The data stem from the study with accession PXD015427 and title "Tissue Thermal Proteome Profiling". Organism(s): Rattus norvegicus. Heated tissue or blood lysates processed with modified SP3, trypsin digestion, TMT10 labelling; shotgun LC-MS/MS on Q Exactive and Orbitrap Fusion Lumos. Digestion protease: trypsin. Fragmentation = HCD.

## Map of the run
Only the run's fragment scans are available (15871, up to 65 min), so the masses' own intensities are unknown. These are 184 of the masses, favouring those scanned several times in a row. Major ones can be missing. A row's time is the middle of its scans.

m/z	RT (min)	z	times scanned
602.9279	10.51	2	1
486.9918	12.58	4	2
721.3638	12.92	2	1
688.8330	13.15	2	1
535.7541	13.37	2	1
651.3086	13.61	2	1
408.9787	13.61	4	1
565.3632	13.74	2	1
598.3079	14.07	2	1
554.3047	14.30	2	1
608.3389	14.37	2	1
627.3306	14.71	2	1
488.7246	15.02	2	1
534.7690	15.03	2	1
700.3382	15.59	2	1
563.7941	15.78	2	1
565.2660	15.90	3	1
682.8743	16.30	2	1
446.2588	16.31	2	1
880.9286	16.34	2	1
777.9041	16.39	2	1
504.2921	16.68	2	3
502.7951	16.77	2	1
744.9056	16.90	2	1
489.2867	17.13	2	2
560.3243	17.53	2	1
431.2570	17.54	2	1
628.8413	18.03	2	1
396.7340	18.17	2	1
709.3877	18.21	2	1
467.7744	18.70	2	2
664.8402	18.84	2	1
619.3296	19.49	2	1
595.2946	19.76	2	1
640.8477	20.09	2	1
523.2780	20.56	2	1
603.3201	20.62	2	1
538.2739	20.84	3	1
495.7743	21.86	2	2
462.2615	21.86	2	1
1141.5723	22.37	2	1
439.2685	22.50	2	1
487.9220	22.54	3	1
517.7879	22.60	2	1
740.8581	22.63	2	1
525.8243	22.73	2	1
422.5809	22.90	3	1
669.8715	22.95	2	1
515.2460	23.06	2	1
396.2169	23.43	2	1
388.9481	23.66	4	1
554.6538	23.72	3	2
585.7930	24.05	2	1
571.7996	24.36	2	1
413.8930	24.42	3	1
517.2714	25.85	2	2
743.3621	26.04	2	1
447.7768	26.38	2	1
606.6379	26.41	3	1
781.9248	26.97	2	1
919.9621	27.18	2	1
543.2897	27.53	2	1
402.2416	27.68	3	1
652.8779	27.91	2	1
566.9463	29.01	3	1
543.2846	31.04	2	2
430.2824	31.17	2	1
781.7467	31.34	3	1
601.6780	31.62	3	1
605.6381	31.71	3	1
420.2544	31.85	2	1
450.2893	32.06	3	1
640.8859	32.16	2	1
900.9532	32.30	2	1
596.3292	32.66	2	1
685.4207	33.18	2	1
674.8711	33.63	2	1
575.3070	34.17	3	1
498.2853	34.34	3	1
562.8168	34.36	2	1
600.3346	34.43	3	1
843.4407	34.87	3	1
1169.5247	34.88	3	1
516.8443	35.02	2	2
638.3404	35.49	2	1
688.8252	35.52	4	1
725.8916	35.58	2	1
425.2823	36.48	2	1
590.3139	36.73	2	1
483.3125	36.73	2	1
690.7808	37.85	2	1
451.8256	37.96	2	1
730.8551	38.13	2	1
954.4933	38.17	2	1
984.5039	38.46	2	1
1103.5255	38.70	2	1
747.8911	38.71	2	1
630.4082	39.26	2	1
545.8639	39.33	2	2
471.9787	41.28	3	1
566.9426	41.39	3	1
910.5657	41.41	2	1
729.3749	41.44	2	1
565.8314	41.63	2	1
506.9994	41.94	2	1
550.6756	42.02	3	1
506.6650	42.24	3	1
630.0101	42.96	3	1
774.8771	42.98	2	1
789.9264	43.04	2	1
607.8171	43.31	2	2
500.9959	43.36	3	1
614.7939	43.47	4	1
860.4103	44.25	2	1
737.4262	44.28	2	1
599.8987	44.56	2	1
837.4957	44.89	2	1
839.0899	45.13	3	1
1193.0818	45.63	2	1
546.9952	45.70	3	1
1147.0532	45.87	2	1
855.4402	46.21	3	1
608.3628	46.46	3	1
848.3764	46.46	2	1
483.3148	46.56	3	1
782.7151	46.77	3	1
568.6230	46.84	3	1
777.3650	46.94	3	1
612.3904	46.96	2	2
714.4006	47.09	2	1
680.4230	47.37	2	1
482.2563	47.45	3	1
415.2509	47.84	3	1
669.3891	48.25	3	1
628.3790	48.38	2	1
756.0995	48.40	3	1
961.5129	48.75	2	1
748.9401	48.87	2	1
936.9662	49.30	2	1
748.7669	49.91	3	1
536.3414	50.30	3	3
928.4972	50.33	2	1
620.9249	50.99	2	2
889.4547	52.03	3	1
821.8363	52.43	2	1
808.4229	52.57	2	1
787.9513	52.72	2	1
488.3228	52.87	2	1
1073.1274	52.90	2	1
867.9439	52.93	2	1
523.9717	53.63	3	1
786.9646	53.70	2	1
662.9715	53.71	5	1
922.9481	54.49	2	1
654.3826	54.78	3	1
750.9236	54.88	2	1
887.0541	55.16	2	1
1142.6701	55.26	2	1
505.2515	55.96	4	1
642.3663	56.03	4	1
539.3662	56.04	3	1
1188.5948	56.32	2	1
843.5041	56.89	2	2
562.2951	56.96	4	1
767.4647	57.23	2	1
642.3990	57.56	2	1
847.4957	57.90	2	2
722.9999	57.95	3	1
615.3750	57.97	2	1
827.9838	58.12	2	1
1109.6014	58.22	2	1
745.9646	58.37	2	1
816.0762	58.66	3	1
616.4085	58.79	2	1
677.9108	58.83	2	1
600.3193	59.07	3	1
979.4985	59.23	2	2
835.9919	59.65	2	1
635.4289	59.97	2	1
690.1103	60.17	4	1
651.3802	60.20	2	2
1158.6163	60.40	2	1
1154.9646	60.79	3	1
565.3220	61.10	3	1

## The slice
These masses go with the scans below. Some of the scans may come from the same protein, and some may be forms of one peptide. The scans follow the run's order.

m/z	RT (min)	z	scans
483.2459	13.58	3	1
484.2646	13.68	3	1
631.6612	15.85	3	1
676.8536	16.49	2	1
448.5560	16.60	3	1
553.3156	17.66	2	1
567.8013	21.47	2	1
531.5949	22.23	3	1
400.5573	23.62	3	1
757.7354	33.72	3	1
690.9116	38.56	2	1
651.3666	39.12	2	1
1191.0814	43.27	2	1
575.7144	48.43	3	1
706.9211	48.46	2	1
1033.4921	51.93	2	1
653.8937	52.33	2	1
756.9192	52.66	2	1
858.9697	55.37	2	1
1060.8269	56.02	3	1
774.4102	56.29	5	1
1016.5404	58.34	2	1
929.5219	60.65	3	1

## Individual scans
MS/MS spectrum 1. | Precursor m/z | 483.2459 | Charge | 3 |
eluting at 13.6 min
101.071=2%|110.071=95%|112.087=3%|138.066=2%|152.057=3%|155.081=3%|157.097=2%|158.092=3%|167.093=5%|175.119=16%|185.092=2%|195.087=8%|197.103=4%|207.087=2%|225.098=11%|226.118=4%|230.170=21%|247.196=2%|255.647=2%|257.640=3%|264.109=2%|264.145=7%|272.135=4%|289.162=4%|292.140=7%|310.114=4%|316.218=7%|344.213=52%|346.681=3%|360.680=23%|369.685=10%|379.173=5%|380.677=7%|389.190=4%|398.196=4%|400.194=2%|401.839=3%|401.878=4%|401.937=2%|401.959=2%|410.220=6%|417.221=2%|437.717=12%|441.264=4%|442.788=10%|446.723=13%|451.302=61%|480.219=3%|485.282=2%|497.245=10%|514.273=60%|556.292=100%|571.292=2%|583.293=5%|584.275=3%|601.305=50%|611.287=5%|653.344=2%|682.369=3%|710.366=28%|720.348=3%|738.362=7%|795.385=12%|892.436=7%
Ion assignments: 101.071 is immonium Q; 110.071 is immonium H; 112.087 is immonium R-NH3; 155.081 is int(PG); 157.097 is int(SP-CO); 158.092 is y1-NH3; 167.093 is int(GH-CO); 175.119 is y1; 185.092 is int(SP); 195.087 is int(GH); 197.103 is int(HS-CO); 207.087 is int(HS-H2O); 225.098 is int(HS); 226.118 is int(PQ); 230.170 is cleaved tag; 257.640 is y4^2; 272.135 is y2-NH3; 289.162 is y2; 292.140 is int(PGH); 316.218 is a1; 344.213 is b1; 360.680 is y6-H2O^2; 369.685 is y6^2; 379.173 is int(PGHS); 389.190 is y7-H2O^2; 398.196 is y7^2; 400.194 is y3-NH3; 417.221 is y3; 437.717 is y8-H2O^2; 441.264 is b2; 446.723 is y8^2; 497.245 is y4-NH3; 514.273 is y4; 556.292 is b3; 583.293 is y5-H2O; 584.275 is y5-NH3; 601.305 is y5; 653.344 is b4; 682.369 is a5; 710.366 is b5; 720.348 is y6-H2O; 738.362 is y6; 795.385 is y7; 892.436 is y8
Best candidate: (+229.16)-NPDPGHSPQNR (very high, 99%)
Protein: Papilin, proteoglycan-like sulfated glycoprotein (Papln, D3ZD40)

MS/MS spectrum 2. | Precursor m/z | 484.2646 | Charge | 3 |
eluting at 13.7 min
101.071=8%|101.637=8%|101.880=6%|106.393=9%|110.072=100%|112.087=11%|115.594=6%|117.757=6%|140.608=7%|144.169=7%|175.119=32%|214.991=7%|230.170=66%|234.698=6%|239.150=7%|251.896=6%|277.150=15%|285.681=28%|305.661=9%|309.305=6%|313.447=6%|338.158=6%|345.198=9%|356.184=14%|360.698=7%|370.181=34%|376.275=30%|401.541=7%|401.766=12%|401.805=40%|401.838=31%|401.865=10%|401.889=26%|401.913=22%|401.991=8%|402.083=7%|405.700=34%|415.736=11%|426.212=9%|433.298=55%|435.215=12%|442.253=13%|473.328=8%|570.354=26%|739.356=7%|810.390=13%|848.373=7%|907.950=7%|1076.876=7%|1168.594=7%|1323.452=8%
Ion assignments: 110.072 is immonium H; 230.170 is cleaved tag; 277.150 is b3^2; 285.681 is y3^2; 305.661 is b4^2; 345.198 is b1; 370.181 is b5^2; 376.275 is y1; 405.700 is b6^2; 433.298 is y2; 570.354 is y3; 739.356 is b5; 810.390 is b6
Best candidate: (+229.16)-DAHGEAAHGK(+229.16) (very high, 99%)
Protein: Nesprin-2 (Syne2, A0A5P8DHK3)

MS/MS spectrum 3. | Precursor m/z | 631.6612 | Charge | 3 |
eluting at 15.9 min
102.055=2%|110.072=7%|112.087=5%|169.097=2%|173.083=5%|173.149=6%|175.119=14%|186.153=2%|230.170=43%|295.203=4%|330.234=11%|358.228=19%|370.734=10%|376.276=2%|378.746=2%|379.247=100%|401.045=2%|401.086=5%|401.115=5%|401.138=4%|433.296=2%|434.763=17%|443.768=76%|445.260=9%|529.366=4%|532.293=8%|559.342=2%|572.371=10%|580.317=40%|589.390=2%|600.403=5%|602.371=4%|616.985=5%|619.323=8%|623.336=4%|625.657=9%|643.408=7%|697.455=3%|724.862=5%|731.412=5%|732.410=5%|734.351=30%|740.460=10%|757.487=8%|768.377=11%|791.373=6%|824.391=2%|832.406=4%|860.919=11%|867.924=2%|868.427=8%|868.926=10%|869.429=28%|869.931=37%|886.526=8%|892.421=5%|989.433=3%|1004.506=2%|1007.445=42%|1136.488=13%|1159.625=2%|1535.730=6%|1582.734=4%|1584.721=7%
Ion assignments: 102.055 is immonium E; 112.087 is immonium R-NH3; 169.097 is int(PA); 175.119 is y1; 230.170 is cleaved tag; 295.203 is y3^2; 330.234 is a1; 358.228 is b1; 370.734 is y5-NH3^2; 379.247 is y5^2; 434.763 is y6-H2O^2; 443.768 is y6^2; 445.260 is b2; 532.293 is b3; 572.371 is y3-NH3; 580.317 is y9^2; 619.323 is b4; 625.657 is p-H2O^3; 643.408 is y4-NH3; 724.862 is y12^2; 734.351 is b5; 740.460 is y5-NH3; 757.487 is y5; 768.377 is y13^2; 791.373 is b6; 886.526 is y6; 892.421 is b7; 989.433 is b8-H2O; 1007.445 is b8; 1136.488 is b9; 1159.625 is y9
Best candidate: (+229.16)-QSSSDGTDEPAGK(+229.16)R (very high, 99%)
Protein: ARB2 cotranscriptional regulator A (Arb2a, A0A1W2Q630)

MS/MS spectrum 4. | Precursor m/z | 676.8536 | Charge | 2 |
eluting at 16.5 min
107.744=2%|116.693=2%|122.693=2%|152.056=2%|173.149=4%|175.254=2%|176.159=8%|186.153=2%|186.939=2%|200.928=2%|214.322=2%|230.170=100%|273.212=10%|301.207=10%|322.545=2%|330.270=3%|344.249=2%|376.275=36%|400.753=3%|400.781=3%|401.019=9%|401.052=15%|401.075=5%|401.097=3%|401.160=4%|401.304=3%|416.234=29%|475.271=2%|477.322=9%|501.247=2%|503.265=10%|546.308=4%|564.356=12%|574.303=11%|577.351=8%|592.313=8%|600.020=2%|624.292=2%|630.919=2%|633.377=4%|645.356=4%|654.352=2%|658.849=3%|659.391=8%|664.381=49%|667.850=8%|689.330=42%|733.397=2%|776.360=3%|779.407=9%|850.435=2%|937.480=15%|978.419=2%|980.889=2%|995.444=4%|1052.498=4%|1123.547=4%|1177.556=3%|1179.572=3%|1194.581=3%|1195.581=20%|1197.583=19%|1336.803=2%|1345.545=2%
Ion assignments: 230.170 is cleaved tag; 273.212 is a1; 301.207 is b1; 376.275 is y1; 416.234 is b2; 475.271 is a3; 503.265 is b3; 546.308 is a4; 574.303 is b4; 577.351 is y3; 664.381 is y4; 667.850 is p-H2O^2; 689.330 is b5; 776.360 is b6; 779.407 is y5; 937.480 is y7; 1052.498 is y8
Best candidate: (+229.16)-ADSAN(+0.98)SSNK(+229.16) (very high, 99%)
Protein: FYN-binding protein 1 (Fyb1, D3ZIE4)

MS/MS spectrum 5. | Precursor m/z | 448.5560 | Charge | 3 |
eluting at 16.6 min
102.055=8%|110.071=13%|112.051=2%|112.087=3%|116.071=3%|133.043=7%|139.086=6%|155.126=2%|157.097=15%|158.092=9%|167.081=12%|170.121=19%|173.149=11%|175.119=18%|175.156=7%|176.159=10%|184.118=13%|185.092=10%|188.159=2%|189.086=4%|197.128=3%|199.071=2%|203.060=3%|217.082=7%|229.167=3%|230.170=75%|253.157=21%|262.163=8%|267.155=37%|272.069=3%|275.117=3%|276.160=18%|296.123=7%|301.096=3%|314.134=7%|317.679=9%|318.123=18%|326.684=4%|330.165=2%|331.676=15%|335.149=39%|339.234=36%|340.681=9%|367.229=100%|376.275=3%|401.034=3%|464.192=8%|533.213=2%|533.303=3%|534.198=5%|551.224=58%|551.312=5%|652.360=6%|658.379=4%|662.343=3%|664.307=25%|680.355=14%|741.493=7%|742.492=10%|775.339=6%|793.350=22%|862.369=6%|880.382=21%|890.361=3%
Ion assignments: 102.055 is immonium E; 110.071 is immonium H; 112.087 is immonium R-NH3; 133.043 is immonium C(cam); 157.097 is int(PS-CO); 158.092 is y1-NH3; 167.081 is int(PS-H2O); 175.119 is y1; 184.118 is b1^2; 185.092 is int(PS); 189.086 is int(SE-CO); 199.071 is int(SE-H2O); 217.082 is int(SE); 230.170 is cleaved tag; 267.155 is b3-H2O^2; 276.160 is b3^2; 296.123 is int(PSE-H2O); 314.134 is int(PSE); 318.123 is y2-NH3; 330.165 is int(SEI); 331.676 is b4-H2O^2; 335.149 is y2; 339.234 is a1; 340.681 is b4^2; 367.229 is b1; 464.192 is y3; 533.213 is y4-H2O; 533.303 is b3-H2O; 534.198 is y4-NH3; 551.224 is y4; 551.312 is b3; 652.360 is a4; 662.343 is b4-H2O; 664.307 is y5; 680.355 is b4; 775.339 is y6-H2O; 793.350 is y6; 862.369 is y7-H2O; 880.382 is y7
Best candidate: (+229.16)-HPSEISEC(+57.02)R (very high, 99%)
Protein: Papilin, proteoglycan-like sulfated glycoprotein (Papln, D3ZD40)

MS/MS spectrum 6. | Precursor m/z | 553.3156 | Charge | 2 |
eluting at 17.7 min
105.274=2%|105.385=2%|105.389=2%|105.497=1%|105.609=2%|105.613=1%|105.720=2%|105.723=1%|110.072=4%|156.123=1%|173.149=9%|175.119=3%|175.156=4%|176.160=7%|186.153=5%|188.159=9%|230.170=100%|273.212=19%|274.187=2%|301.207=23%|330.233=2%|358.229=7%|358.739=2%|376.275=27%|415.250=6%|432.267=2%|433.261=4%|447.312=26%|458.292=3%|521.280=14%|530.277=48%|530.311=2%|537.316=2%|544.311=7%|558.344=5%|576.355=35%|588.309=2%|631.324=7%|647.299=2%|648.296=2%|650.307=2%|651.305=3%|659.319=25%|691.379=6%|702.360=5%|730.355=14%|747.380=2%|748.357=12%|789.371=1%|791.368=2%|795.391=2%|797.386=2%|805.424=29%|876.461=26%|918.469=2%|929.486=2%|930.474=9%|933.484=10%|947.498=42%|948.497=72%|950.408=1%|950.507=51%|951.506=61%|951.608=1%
Ion assignments: 230.170 is cleaved tag; 273.212 is a1; 301.207 is b1; 330.233 is a2; 358.229 is b2; 376.275 is y1; 415.250 is b3; 447.312 is y2; 530.277 is b4; 544.311 is p-H2O^2; 558.344 is y3-H2O; 576.355 is y3; 631.324 is a5; 659.319 is b5; 691.379 is y4; 702.360 is a6; 730.355 is b6; 805.424 is y6
Best candidate: (+229.16)-AGGDEAK(+229.16) (very high, 99%)
Protein: Na(+)/H(+) exchange regulatory cofactor NHE-RF1 (Nherf1, Q9JJ19)

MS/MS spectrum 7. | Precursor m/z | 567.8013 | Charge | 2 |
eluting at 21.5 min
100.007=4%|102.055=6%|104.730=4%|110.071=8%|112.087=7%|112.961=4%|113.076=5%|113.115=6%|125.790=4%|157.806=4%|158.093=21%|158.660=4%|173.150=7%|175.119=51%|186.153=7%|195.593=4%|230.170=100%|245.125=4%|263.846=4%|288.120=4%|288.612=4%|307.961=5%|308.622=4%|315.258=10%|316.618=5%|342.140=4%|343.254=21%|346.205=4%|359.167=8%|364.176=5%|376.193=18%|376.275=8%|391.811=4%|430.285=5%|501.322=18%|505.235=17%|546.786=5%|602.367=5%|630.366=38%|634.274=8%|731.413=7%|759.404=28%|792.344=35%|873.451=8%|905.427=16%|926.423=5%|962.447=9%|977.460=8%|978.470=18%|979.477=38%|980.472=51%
Ion assignments: 102.055 is immonium E; 112.087 is immonium R-NH3; 158.093 is y1-NH3; 175.119 is y1; 230.170 is cleaved tag; 245.125 is y2-NH3; 288.120 is int(SAE); 315.258 is a1; 343.254 is b1; 359.167 is y3-NH3; 376.193 is y3; 430.285 is b2; 501.322 is b3; 505.235 is y4; 602.367 is a4; 630.366 is b4; 634.274 is y5; 731.413 is a5; 759.404 is b5; 792.344 is y7; 873.451 is b6
Best candidate: (+229.16)-LSAEENSR (very high, 99%)
Protein: Nesprin-2 (Syne2, A0A5P8DHK3)

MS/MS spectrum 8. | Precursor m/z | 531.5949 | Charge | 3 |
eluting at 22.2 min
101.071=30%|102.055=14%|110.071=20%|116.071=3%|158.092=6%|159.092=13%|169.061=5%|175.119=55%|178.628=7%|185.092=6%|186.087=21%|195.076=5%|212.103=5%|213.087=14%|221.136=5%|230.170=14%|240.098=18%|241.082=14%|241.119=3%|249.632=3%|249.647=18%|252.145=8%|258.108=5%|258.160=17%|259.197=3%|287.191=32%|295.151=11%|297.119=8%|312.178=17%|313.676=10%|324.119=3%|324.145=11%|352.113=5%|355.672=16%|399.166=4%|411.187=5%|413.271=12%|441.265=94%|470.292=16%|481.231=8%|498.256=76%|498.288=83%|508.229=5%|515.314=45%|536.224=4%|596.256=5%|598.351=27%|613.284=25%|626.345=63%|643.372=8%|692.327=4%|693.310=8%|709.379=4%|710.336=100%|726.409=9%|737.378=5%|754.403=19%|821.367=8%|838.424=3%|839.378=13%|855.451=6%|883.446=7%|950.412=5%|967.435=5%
Ion assignments: 101.071 is immonium Q; 102.055 is immonium E; 110.071 is immonium H; 158.092 is y1-NH3; 159.092 is immonium W; 175.119 is y1; 185.092 is int(PD-CO); 186.087 is int(GQ); 212.103 is int(PGG); 213.087 is int(PD); 230.170 is cleaved tag; 240.098 is int(QE-H2O); 241.119 is y3-NH3^2; 249.632 is y3^2; 258.108 is int(QE); 259.197 is a1; 287.191 is b1; 295.151 is y2-NH3; 312.178 is y2; 324.145 is int(WH); 355.672 is y5^2; 399.166 is int(PDW); 411.187 is y6-H2O^2; 413.271 is a3; 441.265 is b3; 470.292 is a4; 481.231 is y3-NH3; 498.256 is y3; 498.288 is b4; 536.224 is int(PDWH); 596.256 is y4-NH3; 598.351 is a5; 613.284 is y4; 626.345 is b5; 692.327 is y5-H2O; 693.310 is y5-NH3; 710.336 is y5; 726.409 is a6; 737.378 is b6-NH3; 754.403 is b6; 821.367 is y6-H2O; 839.378 is y6; 855.451 is a7; 883.446 is b7; 950.412 is y7-NH3; 967.435 is y7
Best candidate: (+229.16)-GPGGQQEPDWHR (very high, 99%)
Protein: Papilin, proteoglycan-like sulfated glycoprotein (Papln, D3ZD40)

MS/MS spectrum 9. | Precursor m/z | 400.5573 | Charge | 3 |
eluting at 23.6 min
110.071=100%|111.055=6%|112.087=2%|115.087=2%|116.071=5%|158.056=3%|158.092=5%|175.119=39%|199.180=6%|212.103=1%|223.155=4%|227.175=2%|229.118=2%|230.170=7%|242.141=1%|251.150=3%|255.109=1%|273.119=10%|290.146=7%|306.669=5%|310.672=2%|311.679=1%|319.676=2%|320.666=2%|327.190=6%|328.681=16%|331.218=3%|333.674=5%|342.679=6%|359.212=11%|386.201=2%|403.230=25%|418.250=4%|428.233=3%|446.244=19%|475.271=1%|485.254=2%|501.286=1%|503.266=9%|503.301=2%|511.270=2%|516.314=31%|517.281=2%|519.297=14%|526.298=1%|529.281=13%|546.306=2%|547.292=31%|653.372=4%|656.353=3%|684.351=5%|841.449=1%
Ion assignments: 110.071 is immonium H; 112.087 is immonium R-NH3; 158.092 is y1-NH3; 175.119 is y1; 199.180 is int(LI-CO); 223.155 is int(HL-CO); 227.175 is int(LI); 229.118 is int(ID); 230.170 is cleaved tag; 251.150 is int(HL); 273.119 is y2-NH3; 290.146 is y2; 327.190 is y5^2; 331.218 is a1; 333.674 is b4-H2O^2; 342.679 is b4^2; 359.212 is b1; 386.201 is y3-NH3; 403.230 is y3; 418.250 is a2; 428.233 is b2-H2O; 446.244 is b2; 516.314 is y4; 519.297 is a3; 529.281 is b3-H2O; 547.292 is b3; 653.372 is y5; 656.353 is a4; 684.351 is b4; 841.449 is y7
Best candidate: (+229.16)-ESTHLIDR (very high, 99%)
Protein: Nesprin-2 (Syne2, A0A5P8DHK3)

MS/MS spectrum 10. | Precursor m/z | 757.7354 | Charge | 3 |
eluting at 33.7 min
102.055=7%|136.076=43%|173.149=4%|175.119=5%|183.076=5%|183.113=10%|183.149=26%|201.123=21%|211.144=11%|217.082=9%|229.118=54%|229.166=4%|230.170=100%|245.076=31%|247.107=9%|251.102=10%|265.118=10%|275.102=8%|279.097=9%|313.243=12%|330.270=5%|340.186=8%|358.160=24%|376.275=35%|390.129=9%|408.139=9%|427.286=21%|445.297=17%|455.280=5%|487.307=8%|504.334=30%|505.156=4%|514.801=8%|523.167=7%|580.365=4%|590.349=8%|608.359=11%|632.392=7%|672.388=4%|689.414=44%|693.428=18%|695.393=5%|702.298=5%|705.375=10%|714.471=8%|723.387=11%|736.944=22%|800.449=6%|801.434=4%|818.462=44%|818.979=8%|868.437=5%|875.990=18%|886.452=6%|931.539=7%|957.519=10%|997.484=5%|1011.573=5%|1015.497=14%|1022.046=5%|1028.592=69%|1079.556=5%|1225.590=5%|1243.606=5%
Ion assignments: 102.055 is immonium E; 136.076 is immonium Y; 183.149 is int(PI-CO); 201.123 is a2; 211.144 is int(PI); 217.082 is int(DE-CO); 229.118 is b2; 230.170 is cleaved tag; 245.076 is int(DE); 251.102 is int(YS); 279.097 is int(YD); 340.186 is int(PIE); 358.160 is b3; 376.275 is y1; 390.129 is int(DEY-H2O); 408.139 is int(DEY); 427.286 is int(SK(+229.16)-H2O); 445.297 is int(SK(+229.16)); 487.307 is y2-NH3; 504.334 is y2; 514.801 is y7^2; 523.167 is int(DEYD); 590.349 is int(YSK(+229.16)-H2O); 608.359 is int(YSK(+229.16)); 632.392 is y3; 672.388 is y4-NH3; 689.414 is y4; 693.428 is y8^2; 723.387 is int(DYSK(+229.16)); 736.944 is y9^2; 800.449 is y5-H2O; 801.434 is y5-NH3; 818.462 is y5; 875.990 is y11^2; 931.539 is y6; 957.519 is y12^2; 1011.573 is y7-NH3; 1022.046 is y13^2; 1028.592 is y7; 1079.556 is y14^2; 1225.590 is b8-H2O; 1243.606 is b8
Best candidate: IDEYDYSK(+229.16)PIEGQQK(+229.16) (very high, 99%)
Protein: Succinate dehydrogenase [ubiquinone] flavoprotein subunit, mitochondrial (Sdha, Q920L2)

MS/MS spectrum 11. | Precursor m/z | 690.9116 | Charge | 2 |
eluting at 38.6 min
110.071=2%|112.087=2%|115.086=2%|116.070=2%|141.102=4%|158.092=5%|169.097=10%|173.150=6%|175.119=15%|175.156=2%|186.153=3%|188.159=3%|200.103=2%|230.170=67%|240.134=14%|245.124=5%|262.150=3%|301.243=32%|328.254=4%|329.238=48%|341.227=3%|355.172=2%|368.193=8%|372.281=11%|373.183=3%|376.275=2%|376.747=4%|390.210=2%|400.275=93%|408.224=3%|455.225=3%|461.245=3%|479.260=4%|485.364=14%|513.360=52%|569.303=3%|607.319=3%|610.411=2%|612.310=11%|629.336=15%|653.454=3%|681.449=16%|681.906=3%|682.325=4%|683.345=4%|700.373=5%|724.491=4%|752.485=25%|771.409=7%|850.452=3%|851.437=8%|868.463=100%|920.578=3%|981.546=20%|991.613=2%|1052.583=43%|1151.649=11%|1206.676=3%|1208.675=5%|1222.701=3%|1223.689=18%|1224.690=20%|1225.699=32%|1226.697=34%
Ion assignments: 112.087 is immonium R-NH3; 141.102 is int(PA-CO); 158.092 is y1-NH3; 169.097 is int(PA); 175.119 is y1; 200.103 is int(AQ); 230.170 is cleaved tag; 240.134 is int(PAA); 245.124 is y2-NH3; 262.150 is y2; 301.243 is a1; 329.238 is b1; 368.193 is int(PAAQ); 372.281 is a2; 373.183 is y3-NH3; 390.210 is y3; 400.275 is b2; 408.224 is int(PAAPA); 455.225 is int(PAAQS); 461.245 is y4; 479.260 is int(PAAPAA); 485.364 is a3; 513.360 is b3; 610.411 is b4; 612.310 is y6-NH3; 629.336 is y6; 653.454 is a5; 681.449 is b5; 681.906 is p-H2O^2; 683.345 is y7-NH3; 700.373 is y7; 724.491 is a6; 752.485 is b6; 771.409 is y8; 850.452 is y9-H2O; 851.437 is y9-NH3; 868.463 is y9; 920.578 is b8; 981.546 is y10; 991.613 is b9; 1052.583 is y11
Best candidate: (+229.16)-VALPAAPAAQSR (very high, 99%)
Protein: Papilin, proteoglycan-like sulfated glycoprotein (Papln, D3ZD40)

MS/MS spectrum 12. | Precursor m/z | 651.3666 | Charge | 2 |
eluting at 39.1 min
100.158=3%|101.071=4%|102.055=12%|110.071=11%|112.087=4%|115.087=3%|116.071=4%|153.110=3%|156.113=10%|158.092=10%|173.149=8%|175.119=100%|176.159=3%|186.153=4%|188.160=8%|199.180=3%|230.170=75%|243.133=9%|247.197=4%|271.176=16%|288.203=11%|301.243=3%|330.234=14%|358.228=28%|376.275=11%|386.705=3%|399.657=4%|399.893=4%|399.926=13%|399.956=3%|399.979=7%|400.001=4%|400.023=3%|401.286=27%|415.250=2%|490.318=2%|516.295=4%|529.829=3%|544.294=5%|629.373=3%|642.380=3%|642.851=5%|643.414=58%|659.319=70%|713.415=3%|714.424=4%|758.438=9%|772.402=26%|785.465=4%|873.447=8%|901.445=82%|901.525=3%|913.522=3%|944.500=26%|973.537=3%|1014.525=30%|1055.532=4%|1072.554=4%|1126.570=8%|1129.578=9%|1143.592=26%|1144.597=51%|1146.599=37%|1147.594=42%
Ion assignments: 101.071 is immonium Q; 102.055 is immonium E; 112.087 is immonium R-NH3; 158.092 is y1-NH3; 175.119 is y1; 230.170 is cleaved tag; 243.133 is int(IE); 271.176 is y2-NH3; 288.203 is y2; 330.234 is a1; 358.228 is b1; 401.286 is y3; 415.250 is b2; 516.295 is a3; 544.294 is b3; 642.851 is p-NH3^2; 643.414 is y5; 659.319 is b4; 758.438 is y6; 772.402 is b5; 873.447 is a6; 901.445 is b6; 944.500 is y8; 1014.525 is b7
Best candidate: (+229.16)-QGEDIEIIR (very high, 99%)
Protein: FYN-binding protein 1 (Fyb1, D3ZIE4)

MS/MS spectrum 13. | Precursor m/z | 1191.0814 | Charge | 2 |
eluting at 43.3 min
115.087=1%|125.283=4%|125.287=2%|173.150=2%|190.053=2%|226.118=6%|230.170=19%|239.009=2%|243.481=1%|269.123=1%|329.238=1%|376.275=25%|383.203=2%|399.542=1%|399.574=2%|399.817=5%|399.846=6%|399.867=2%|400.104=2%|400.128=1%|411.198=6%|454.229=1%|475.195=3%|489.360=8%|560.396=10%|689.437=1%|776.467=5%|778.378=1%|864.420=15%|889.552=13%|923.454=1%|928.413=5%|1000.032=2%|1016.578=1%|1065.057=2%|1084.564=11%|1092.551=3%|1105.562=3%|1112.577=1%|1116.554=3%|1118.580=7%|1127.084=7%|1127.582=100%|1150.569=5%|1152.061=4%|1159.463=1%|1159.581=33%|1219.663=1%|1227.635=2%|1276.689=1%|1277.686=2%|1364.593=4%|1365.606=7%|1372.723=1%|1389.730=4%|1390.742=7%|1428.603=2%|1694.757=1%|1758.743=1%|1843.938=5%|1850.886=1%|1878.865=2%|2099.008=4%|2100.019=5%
Ion assignments: 190.053 is b1; 230.170 is cleaved tag; 376.275 is y1; 411.198 is b3-CH4SO; 475.195 is b3; 489.360 is y2; 560.396 is y3; 689.437 is y4; 776.467 is y5; 864.420 is b7-CH4SO; 889.552 is y6; 928.413 is b7; 1219.663 is y9; 1389.730 is y11-CH4SO; 1390.742 is y11-CH4SO 13C; 1428.603 is b12-CH4SO
Best candidate: (+42.01)-M(+15.99)ERPQLDSM(+15.99)SQDLSEALK(+229.16) (very high, 99%)
Protein: Heme oxygenase 1 (Hmox1, P06762)

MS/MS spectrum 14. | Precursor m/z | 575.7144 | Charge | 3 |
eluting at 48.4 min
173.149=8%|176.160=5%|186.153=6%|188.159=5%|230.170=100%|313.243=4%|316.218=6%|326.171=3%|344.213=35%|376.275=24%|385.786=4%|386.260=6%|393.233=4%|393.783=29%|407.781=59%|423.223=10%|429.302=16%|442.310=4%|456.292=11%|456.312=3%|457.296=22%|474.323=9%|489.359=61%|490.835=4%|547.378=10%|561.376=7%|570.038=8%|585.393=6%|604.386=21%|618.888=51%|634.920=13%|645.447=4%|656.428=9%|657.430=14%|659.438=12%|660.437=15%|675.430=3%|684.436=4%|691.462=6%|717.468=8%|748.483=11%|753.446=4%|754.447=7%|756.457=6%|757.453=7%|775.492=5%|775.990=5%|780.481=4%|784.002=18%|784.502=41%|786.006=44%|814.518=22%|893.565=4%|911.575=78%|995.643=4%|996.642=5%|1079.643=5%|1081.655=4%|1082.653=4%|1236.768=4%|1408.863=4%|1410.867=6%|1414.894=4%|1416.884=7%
Ion assignments: 230.170 is cleaved tag; 316.218 is a1; 326.171 is int(PLD); 344.213 is b1; 376.275 is y1; 407.781 is b3^2; 423.223 is int(PPLD); 429.302 is a2; 456.292 is y6^2; 456.312 is b4^2; 457.296 is b2; 489.359 is y2; 561.376 is b6^2; 570.038 is p-NH3^3; 604.386 is y3; 618.888 is b7^2; 634.920 is y7^2; 675.430 is b8^2; 691.462 is y8^2; 717.468 is y4; 814.518 is y5; 893.565 is y6-H2O; 911.575 is y6; 1236.768 is b7
Best candidate: (+229.16)-NIK(+229.16)PPLDLK(+229.16) (very high, 99%)
Protein: FYN-binding protein 1 (Fyb1, D3ZIE4)

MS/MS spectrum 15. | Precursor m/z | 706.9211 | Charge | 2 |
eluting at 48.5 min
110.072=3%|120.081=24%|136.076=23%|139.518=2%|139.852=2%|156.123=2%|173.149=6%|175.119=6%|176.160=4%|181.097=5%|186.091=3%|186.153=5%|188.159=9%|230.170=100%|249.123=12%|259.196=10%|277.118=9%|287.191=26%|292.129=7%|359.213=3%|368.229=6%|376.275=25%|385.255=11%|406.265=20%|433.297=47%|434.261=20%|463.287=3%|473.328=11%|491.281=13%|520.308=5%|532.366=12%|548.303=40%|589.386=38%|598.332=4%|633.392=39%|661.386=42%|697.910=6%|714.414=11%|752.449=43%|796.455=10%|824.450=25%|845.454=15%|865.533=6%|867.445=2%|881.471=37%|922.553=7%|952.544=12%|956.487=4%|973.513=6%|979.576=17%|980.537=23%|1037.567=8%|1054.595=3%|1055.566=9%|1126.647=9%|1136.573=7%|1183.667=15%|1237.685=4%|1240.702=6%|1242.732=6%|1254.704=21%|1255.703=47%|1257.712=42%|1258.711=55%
Ion assignments: 120.081 is immonium F; 136.076 is immonium Y; 230.170 is cleaved tag; 259.196 is a1; 287.191 is b1; 376.275 is y1; 406.265 is a2; 433.297 is y2; 434.261 is b2; 463.287 is a3; 491.281 is b3; 520.308 is a4; 532.366 is y3; 548.303 is b4; 589.386 is y4; 633.392 is a5; 661.386 is b5; 697.910 is p-H2O^2; 752.449 is y5; 796.455 is a6; 824.450 is b6; 865.533 is y6; 881.471 is b7; 922.553 is y7; 952.544 is a8; 979.576 is y8; 980.537 is b8; 1037.567 is b9; 1126.647 is y9
Best candidate: (+229.16)-GFGGIYGVGK(+229.16) (very high, 99%)
Protein: Aminopeptidase-like 1 (Npepl1, A0A8I5Y6D5)

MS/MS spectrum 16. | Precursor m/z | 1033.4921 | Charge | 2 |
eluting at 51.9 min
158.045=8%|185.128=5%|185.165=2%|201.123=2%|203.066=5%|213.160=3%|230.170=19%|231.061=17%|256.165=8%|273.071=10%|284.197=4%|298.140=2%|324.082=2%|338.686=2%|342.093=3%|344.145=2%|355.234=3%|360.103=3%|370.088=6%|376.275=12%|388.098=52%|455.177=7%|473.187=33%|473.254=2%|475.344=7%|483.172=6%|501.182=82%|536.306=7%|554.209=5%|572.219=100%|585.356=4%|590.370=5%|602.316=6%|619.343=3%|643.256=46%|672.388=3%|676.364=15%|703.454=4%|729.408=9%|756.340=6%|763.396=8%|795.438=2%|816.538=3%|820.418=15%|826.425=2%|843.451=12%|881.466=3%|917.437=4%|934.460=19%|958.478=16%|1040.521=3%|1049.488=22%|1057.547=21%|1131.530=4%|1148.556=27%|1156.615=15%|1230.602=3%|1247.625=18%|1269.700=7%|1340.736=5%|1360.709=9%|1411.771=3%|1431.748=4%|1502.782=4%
Ion assignments: -
Best candidate: none found

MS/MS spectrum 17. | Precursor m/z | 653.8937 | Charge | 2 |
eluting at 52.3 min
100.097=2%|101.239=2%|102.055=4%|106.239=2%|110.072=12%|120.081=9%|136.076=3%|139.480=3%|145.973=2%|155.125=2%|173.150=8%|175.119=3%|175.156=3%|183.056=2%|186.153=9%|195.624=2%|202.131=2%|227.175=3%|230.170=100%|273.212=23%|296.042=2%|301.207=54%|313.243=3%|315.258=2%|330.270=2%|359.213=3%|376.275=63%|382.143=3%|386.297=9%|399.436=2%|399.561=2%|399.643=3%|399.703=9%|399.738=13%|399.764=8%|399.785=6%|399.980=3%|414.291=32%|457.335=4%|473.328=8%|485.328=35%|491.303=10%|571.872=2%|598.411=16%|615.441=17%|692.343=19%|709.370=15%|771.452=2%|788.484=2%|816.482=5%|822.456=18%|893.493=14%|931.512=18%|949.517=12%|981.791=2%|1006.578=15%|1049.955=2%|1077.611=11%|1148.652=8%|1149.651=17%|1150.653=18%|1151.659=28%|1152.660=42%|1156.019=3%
Ion assignments: 230.170 is cleaved tag; 273.212 is a1; 301.207 is b1; 376.275 is y1; 386.297 is a2; 414.291 is b2; 457.335 is a3; 485.328 is b3; 491.303 is y2; 598.411 is b4; 692.343 is y3-NH3; 709.370 is y3; 788.484 is a5; 816.482 is b5; 822.456 is y4; 893.493 is y5; 931.512 is b6; 1006.578 is y6
Best candidate: (+229.16)-ALALW(+31.99)DK(+229.16) (high, 90%)
Protein: Nesprin-2 (Syne2, A0A5P8DHK3)

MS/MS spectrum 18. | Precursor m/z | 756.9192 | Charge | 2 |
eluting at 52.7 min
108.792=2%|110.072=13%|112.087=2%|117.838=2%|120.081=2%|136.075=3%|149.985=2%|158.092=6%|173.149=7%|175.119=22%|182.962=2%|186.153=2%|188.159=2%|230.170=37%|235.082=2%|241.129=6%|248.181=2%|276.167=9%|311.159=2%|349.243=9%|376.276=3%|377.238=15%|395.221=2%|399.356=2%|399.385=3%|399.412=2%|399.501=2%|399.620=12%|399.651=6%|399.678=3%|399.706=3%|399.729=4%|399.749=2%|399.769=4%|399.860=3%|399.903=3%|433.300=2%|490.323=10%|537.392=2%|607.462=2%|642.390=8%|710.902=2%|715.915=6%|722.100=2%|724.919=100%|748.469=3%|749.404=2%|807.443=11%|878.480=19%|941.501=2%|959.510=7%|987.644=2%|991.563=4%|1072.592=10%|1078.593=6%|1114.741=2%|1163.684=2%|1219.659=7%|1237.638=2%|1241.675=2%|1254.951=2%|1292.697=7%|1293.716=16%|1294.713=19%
Ion assignments: 112.087 is immonium R-NH3; 120.081 is immonium F; 158.092 is y1-NH3; 175.119 is y1; 230.170 is cleaved tag; 349.243 is a1; 377.238 is b1; 490.323 is b2; 642.390 is y6-CH4SO; 724.919 is p-CH4SO^2; 807.443 is b5; 878.480 is b6; 959.510 is y9-CH4SO; 991.563 is b7; 1072.592 is y10-CH4SO; 1078.593 is b8
Best candidate: (+229.16)-FLSTEAISIM(+15.99)R (very high, 99%)
Protein: Serine/threonine-protein kinase N2 (Pkn2, O08874)

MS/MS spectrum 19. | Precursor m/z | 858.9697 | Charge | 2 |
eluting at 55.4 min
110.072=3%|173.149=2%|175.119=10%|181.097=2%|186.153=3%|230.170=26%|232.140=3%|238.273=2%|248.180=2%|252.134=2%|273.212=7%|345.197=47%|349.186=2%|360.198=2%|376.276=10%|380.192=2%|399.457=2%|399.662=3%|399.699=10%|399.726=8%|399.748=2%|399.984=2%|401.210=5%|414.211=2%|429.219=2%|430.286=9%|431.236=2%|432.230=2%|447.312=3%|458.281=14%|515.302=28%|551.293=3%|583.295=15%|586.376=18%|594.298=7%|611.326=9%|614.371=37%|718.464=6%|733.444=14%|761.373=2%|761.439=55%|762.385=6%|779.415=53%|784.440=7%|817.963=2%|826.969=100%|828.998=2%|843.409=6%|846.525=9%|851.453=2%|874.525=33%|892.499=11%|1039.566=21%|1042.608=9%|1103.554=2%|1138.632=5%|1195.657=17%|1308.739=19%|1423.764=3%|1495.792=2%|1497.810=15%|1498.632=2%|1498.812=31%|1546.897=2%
Ion assignments: 175.119 is y1; 230.170 is cleaved tag; 232.140 is y2; 345.197 is b1; 360.198 is y3; 414.211 is y4-NH3; 430.286 is a2; 431.236 is y4; 458.281 is b2; 515.302 is b3; 586.376 is a4; 611.326 is y6-CH4SO; 614.371 is b4; 733.444 is a5; 761.439 is b5; 779.415 is y8-CH4SO; 826.969 is p-CH4SO^2; 843.409 is y8; 846.525 is a6; 874.525 is b6; 892.499 is y9-CH4SO; 1039.566 is y10-CH4SO; 1042.608 is b8; 1138.632 is y11-CH4SO; 1195.657 is y12-CH4SO; 1308.739 is y13-CH4SO
Best candidate: (+229.16)-DLGVFIPAPM(+15.99)AQGR (very high, 99%)
Protein: Eukaryotic translation initiation factor 4 gamma 2 (Eif4g2, A0ABZ3NNC4)

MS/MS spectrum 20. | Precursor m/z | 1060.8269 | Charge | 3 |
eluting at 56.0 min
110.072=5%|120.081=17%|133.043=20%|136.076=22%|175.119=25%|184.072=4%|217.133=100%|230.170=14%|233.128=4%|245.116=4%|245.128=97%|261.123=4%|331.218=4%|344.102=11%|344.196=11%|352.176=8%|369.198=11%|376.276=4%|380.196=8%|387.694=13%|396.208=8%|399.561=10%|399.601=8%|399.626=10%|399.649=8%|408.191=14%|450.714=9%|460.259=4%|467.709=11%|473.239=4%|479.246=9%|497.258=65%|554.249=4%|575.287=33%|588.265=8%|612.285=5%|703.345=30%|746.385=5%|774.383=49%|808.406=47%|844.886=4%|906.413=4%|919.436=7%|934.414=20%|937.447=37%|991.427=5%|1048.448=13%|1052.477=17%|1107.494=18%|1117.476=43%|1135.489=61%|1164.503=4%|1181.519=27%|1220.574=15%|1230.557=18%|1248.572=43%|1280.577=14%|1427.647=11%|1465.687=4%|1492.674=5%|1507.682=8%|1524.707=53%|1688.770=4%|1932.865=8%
Ion assignments: 110.072 is immonium H; 120.081 is immonium F; 133.043 is immonium C(cam); 136.076 is immonium Y; 175.119 is y1; 217.133 is int(PF-CO); 230.170 is cleaved tag; 233.128 is int(YP-CO); 245.128 is int(PF); 261.123 is int(YP); 331.218 is b1; 344.196 is int(PFV); 352.176 is y3-NH3; 369.198 is y3; 408.191 is int(PFY); 460.259 is b2; 473.239 is int(PFVE); 479.246 is y4-H2O; 497.258 is y4; 575.287 is b3; 588.265 is int(PFVED); 612.285 is y5; 703.345 is b4; 746.385 is a5; 774.383 is b5; 808.406 is y7; 906.413 is a6; 919.436 is y8-H2O; 934.414 is b6; 937.447 is y8; 991.427 is b7; 1048.448 is b8; 1052.477 is y9; 1107.494 is a9; 1117.476 is b9-H2O; 1135.489 is b9; 1181.519 is y10; 1220.574 is a10; 1230.557 is b10-H2O; 1248.572 is b10; 1280.577 is y11; 1427.647 is y12; 1507.682 is y13-NH3; 1524.707 is y13
Best candidate: (+229.16)-TEDQAC(+57.02)GGSLPFYPFVEDEPVDQGHR at M+1 (very high, 99%)
Protein: SID1 transmembrane family member 2 (Sidt2, D3ZEH5)

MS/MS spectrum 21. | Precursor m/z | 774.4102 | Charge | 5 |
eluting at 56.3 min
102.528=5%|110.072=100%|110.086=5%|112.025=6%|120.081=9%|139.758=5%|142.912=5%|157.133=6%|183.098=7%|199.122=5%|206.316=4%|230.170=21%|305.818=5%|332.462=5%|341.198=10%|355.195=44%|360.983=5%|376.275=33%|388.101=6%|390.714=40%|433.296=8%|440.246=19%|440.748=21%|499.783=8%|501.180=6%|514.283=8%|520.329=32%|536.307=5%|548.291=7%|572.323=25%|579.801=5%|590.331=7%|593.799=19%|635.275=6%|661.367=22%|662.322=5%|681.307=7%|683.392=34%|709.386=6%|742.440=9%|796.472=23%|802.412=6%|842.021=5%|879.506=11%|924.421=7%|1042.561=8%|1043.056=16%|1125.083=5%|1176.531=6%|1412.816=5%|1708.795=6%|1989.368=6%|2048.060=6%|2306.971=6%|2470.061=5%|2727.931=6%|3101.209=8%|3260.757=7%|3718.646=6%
Ion assignments: 110.072 is immonium H; 120.081 is immonium F; 230.170 is cleaved tag; 355.195 is b4^2; 376.275 is y1; 390.714 is b5^2; 433.296 is y2; 440.246 is b6^2; 440.748 is b6^2 13C; 520.329 is y3; 572.323 is b3; 593.799 is b8^2; 683.392 is y4; 709.386 is b4; 796.472 is y5
Best candidate: (+229.16)-DNLHAVFC(+57.02)LAENAVGPNATRPDDIHLLYSGK(+229.16) at M+2 (high, 85%)
Protein: Aminopeptidase-like 1 (Npepl1, A0A8I5Y6D5)

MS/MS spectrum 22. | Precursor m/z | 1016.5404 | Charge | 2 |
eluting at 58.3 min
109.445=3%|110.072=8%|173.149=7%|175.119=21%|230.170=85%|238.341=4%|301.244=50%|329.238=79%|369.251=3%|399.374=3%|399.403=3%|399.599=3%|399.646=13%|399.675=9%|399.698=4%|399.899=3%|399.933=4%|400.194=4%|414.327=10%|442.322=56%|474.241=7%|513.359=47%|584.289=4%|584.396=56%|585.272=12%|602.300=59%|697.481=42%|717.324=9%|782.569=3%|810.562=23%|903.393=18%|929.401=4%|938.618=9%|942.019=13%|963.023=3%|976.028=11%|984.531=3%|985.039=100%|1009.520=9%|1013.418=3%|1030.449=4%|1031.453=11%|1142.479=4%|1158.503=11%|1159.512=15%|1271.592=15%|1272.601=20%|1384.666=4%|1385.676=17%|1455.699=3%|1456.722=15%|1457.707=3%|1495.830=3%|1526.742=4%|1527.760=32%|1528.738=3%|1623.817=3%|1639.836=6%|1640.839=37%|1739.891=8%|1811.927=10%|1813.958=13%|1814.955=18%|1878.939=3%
Ion assignments: 175.119 is y1; 230.170 is cleaved tag; 301.244 is a1; 329.238 is b1; 369.251 is int(IAAL); 400.194 is y3-NH3; 414.327 is a2; 442.322 is b2; 474.241 is y4; 513.359 is b3; 584.396 is b4; 585.272 is y5-NH3; 602.300 is y5; 697.481 is b5; 717.324 is y6; 782.569 is a6; 810.562 is b6; 929.401 is y8-CH4SO; 938.618 is b7; 984.531 is p-CH4SO^2; 1030.449 is y9-CH4SO; 1271.592 is y11-CH4SO; 1272.601 is y11-CH4SO 13C; 1639.836 is y15-CH4SO
Best candidate: (+229.16)-VIAALLQTM(+15.99)EDQGNQR (very high, 99%)
Protein: Importin 5 (Ipo5, A0ABK0LAL4)

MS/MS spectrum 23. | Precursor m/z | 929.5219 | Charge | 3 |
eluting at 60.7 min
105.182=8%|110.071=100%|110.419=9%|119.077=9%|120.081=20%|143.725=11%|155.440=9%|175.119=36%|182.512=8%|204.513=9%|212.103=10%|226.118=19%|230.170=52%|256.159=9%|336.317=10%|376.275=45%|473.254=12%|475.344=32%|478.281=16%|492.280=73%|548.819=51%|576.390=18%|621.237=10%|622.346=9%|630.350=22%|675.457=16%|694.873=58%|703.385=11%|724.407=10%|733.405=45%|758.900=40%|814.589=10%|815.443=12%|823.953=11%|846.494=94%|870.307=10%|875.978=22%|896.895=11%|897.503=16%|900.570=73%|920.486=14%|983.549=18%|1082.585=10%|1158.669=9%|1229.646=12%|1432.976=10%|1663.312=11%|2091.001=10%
Ion assignments: 110.071 is immonium H; 120.081 is immonium F; 226.118 is int(PQ); 230.170 is cleaved tag; 376.275 is y1; 473.254 is b2; 475.344 is y2; 492.280 is b6^2; 548.819 is b7^2; 576.390 is y3; 630.350 is b8^2; 675.457 is y4; 694.873 is b9^2; 733.405 is b4; 758.900 is b10^2; 815.443 is b11^2; 846.494 is b5; 900.570 is y6; 983.549 is b6
Best candidate: (+229.16)-NEFILHIYEQLQEPQVTVK(+229.16) (very high, 99%)
Protein: Lymphocyte antigen 9 (Ly9, A0A8I6A5H0)

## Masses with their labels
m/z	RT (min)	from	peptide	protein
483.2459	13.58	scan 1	(+229.16)-NPDPGHSPQNR	Papln
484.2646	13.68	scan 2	(+229.16)-DAHGEAAHGK(+229.16)	Syne2
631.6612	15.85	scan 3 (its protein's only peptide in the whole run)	(+229.16)-QSSSDGTDEPAGK(+229.16)R	Arb2a (rests on one peptide)
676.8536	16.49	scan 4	(+229.16)-ADSAN(+0.98)SSNK(+229.16)	Fyb1
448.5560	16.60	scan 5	(+229.16)-HPSEISEC(+57.02)R	Papln
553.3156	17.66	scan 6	(+229.16)-AGGDEAK(+229.16)	Nherf1
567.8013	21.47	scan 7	(+229.16)-LSAEENSR	Syne2
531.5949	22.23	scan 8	(+229.16)-GPGGQQEPDWHR	Papln
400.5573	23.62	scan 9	(+229.16)-ESTHLIDR	Syne2
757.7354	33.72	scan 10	IDEYDYSK(+229.16)PIEGQQK(+229.16)	Sdha
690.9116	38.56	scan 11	(+229.16)-VALPAAPAAQSR	Papln
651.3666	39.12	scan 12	(+229.16)-QGEDIEIIR	Fyb1
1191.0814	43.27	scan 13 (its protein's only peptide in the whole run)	(+42.01)-M(+15.99)ERPQLDSM(+15.99)SQDLSEALK(+229.16)	Hmox1 (rests on one peptide)
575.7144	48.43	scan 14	(+229.16)-NIK(+229.16)PPLDLK(+229.16)	Fyb1
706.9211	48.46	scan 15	(+229.16)-GFGGIYGVGK(+229.16)	Npepl1
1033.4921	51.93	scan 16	unknown	-
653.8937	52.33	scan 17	(+229.16)-ALALW(+31.99)DK(+229.16)	Syne2
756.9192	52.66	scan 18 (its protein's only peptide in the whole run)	(+229.16)-FLSTEAISIM(+15.99)R	Pkn2 (rests on one peptide)
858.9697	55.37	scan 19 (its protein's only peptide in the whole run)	(+229.16)-DLGVFIPAPM(+15.99)AQGR	Eif4g2 (rests on one peptide)
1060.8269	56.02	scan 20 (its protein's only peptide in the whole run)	(+229.16)-TEDQAC(+57.02)GGSLPFYPFVEDEPVDQGHR at M+1	Sidt2 (rests on one peptide)
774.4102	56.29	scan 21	(+229.16)-DNLHAVFC(+57.02)LAENAVGPNATRPDDIHLLYSGK(+229.16) at M+2	Npepl1
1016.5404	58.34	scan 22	(+229.16)-VIAALLQTM(+15.99)EDQGNQR	Ipo5
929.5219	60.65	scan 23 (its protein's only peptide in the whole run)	(+229.16)-NEFILHIYEQLQEPQVTVK(+229.16)	Ly9 (rests on one peptide)

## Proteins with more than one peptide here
- Scans 1, 5, 8 and 11: 4 peptides of Papilin, proteoglycan-like sulfated glycoprotein (Papln, D3ZD40). These scans cover residues 762-770, 880-891, 1057-1067 and 1266-1277 of its 1328 residues.
- Scans 2, 7, 9 and 17: 4 peptides of Nesprin-2 (Syne2, A0A5P8DHK3). These scans cover residues 1063-1072, 1649-1655, 2019-2026 and 3129-3136 of its 6876 residues.
- Scans 4, 12 and 14: 3 peptides of FYN-binding protein 1 (Fyb1, D3ZIE4). These scans cover residues 373-381, 422-430 and 532-540 of its 830 residues.
- Scans 15 and 21: 2 peptides of Aminopeptidase-like 1 (Npepl1, A0A8I5Y6D5). These scans cover residues 224-233 and 346-376 of its 566 residues.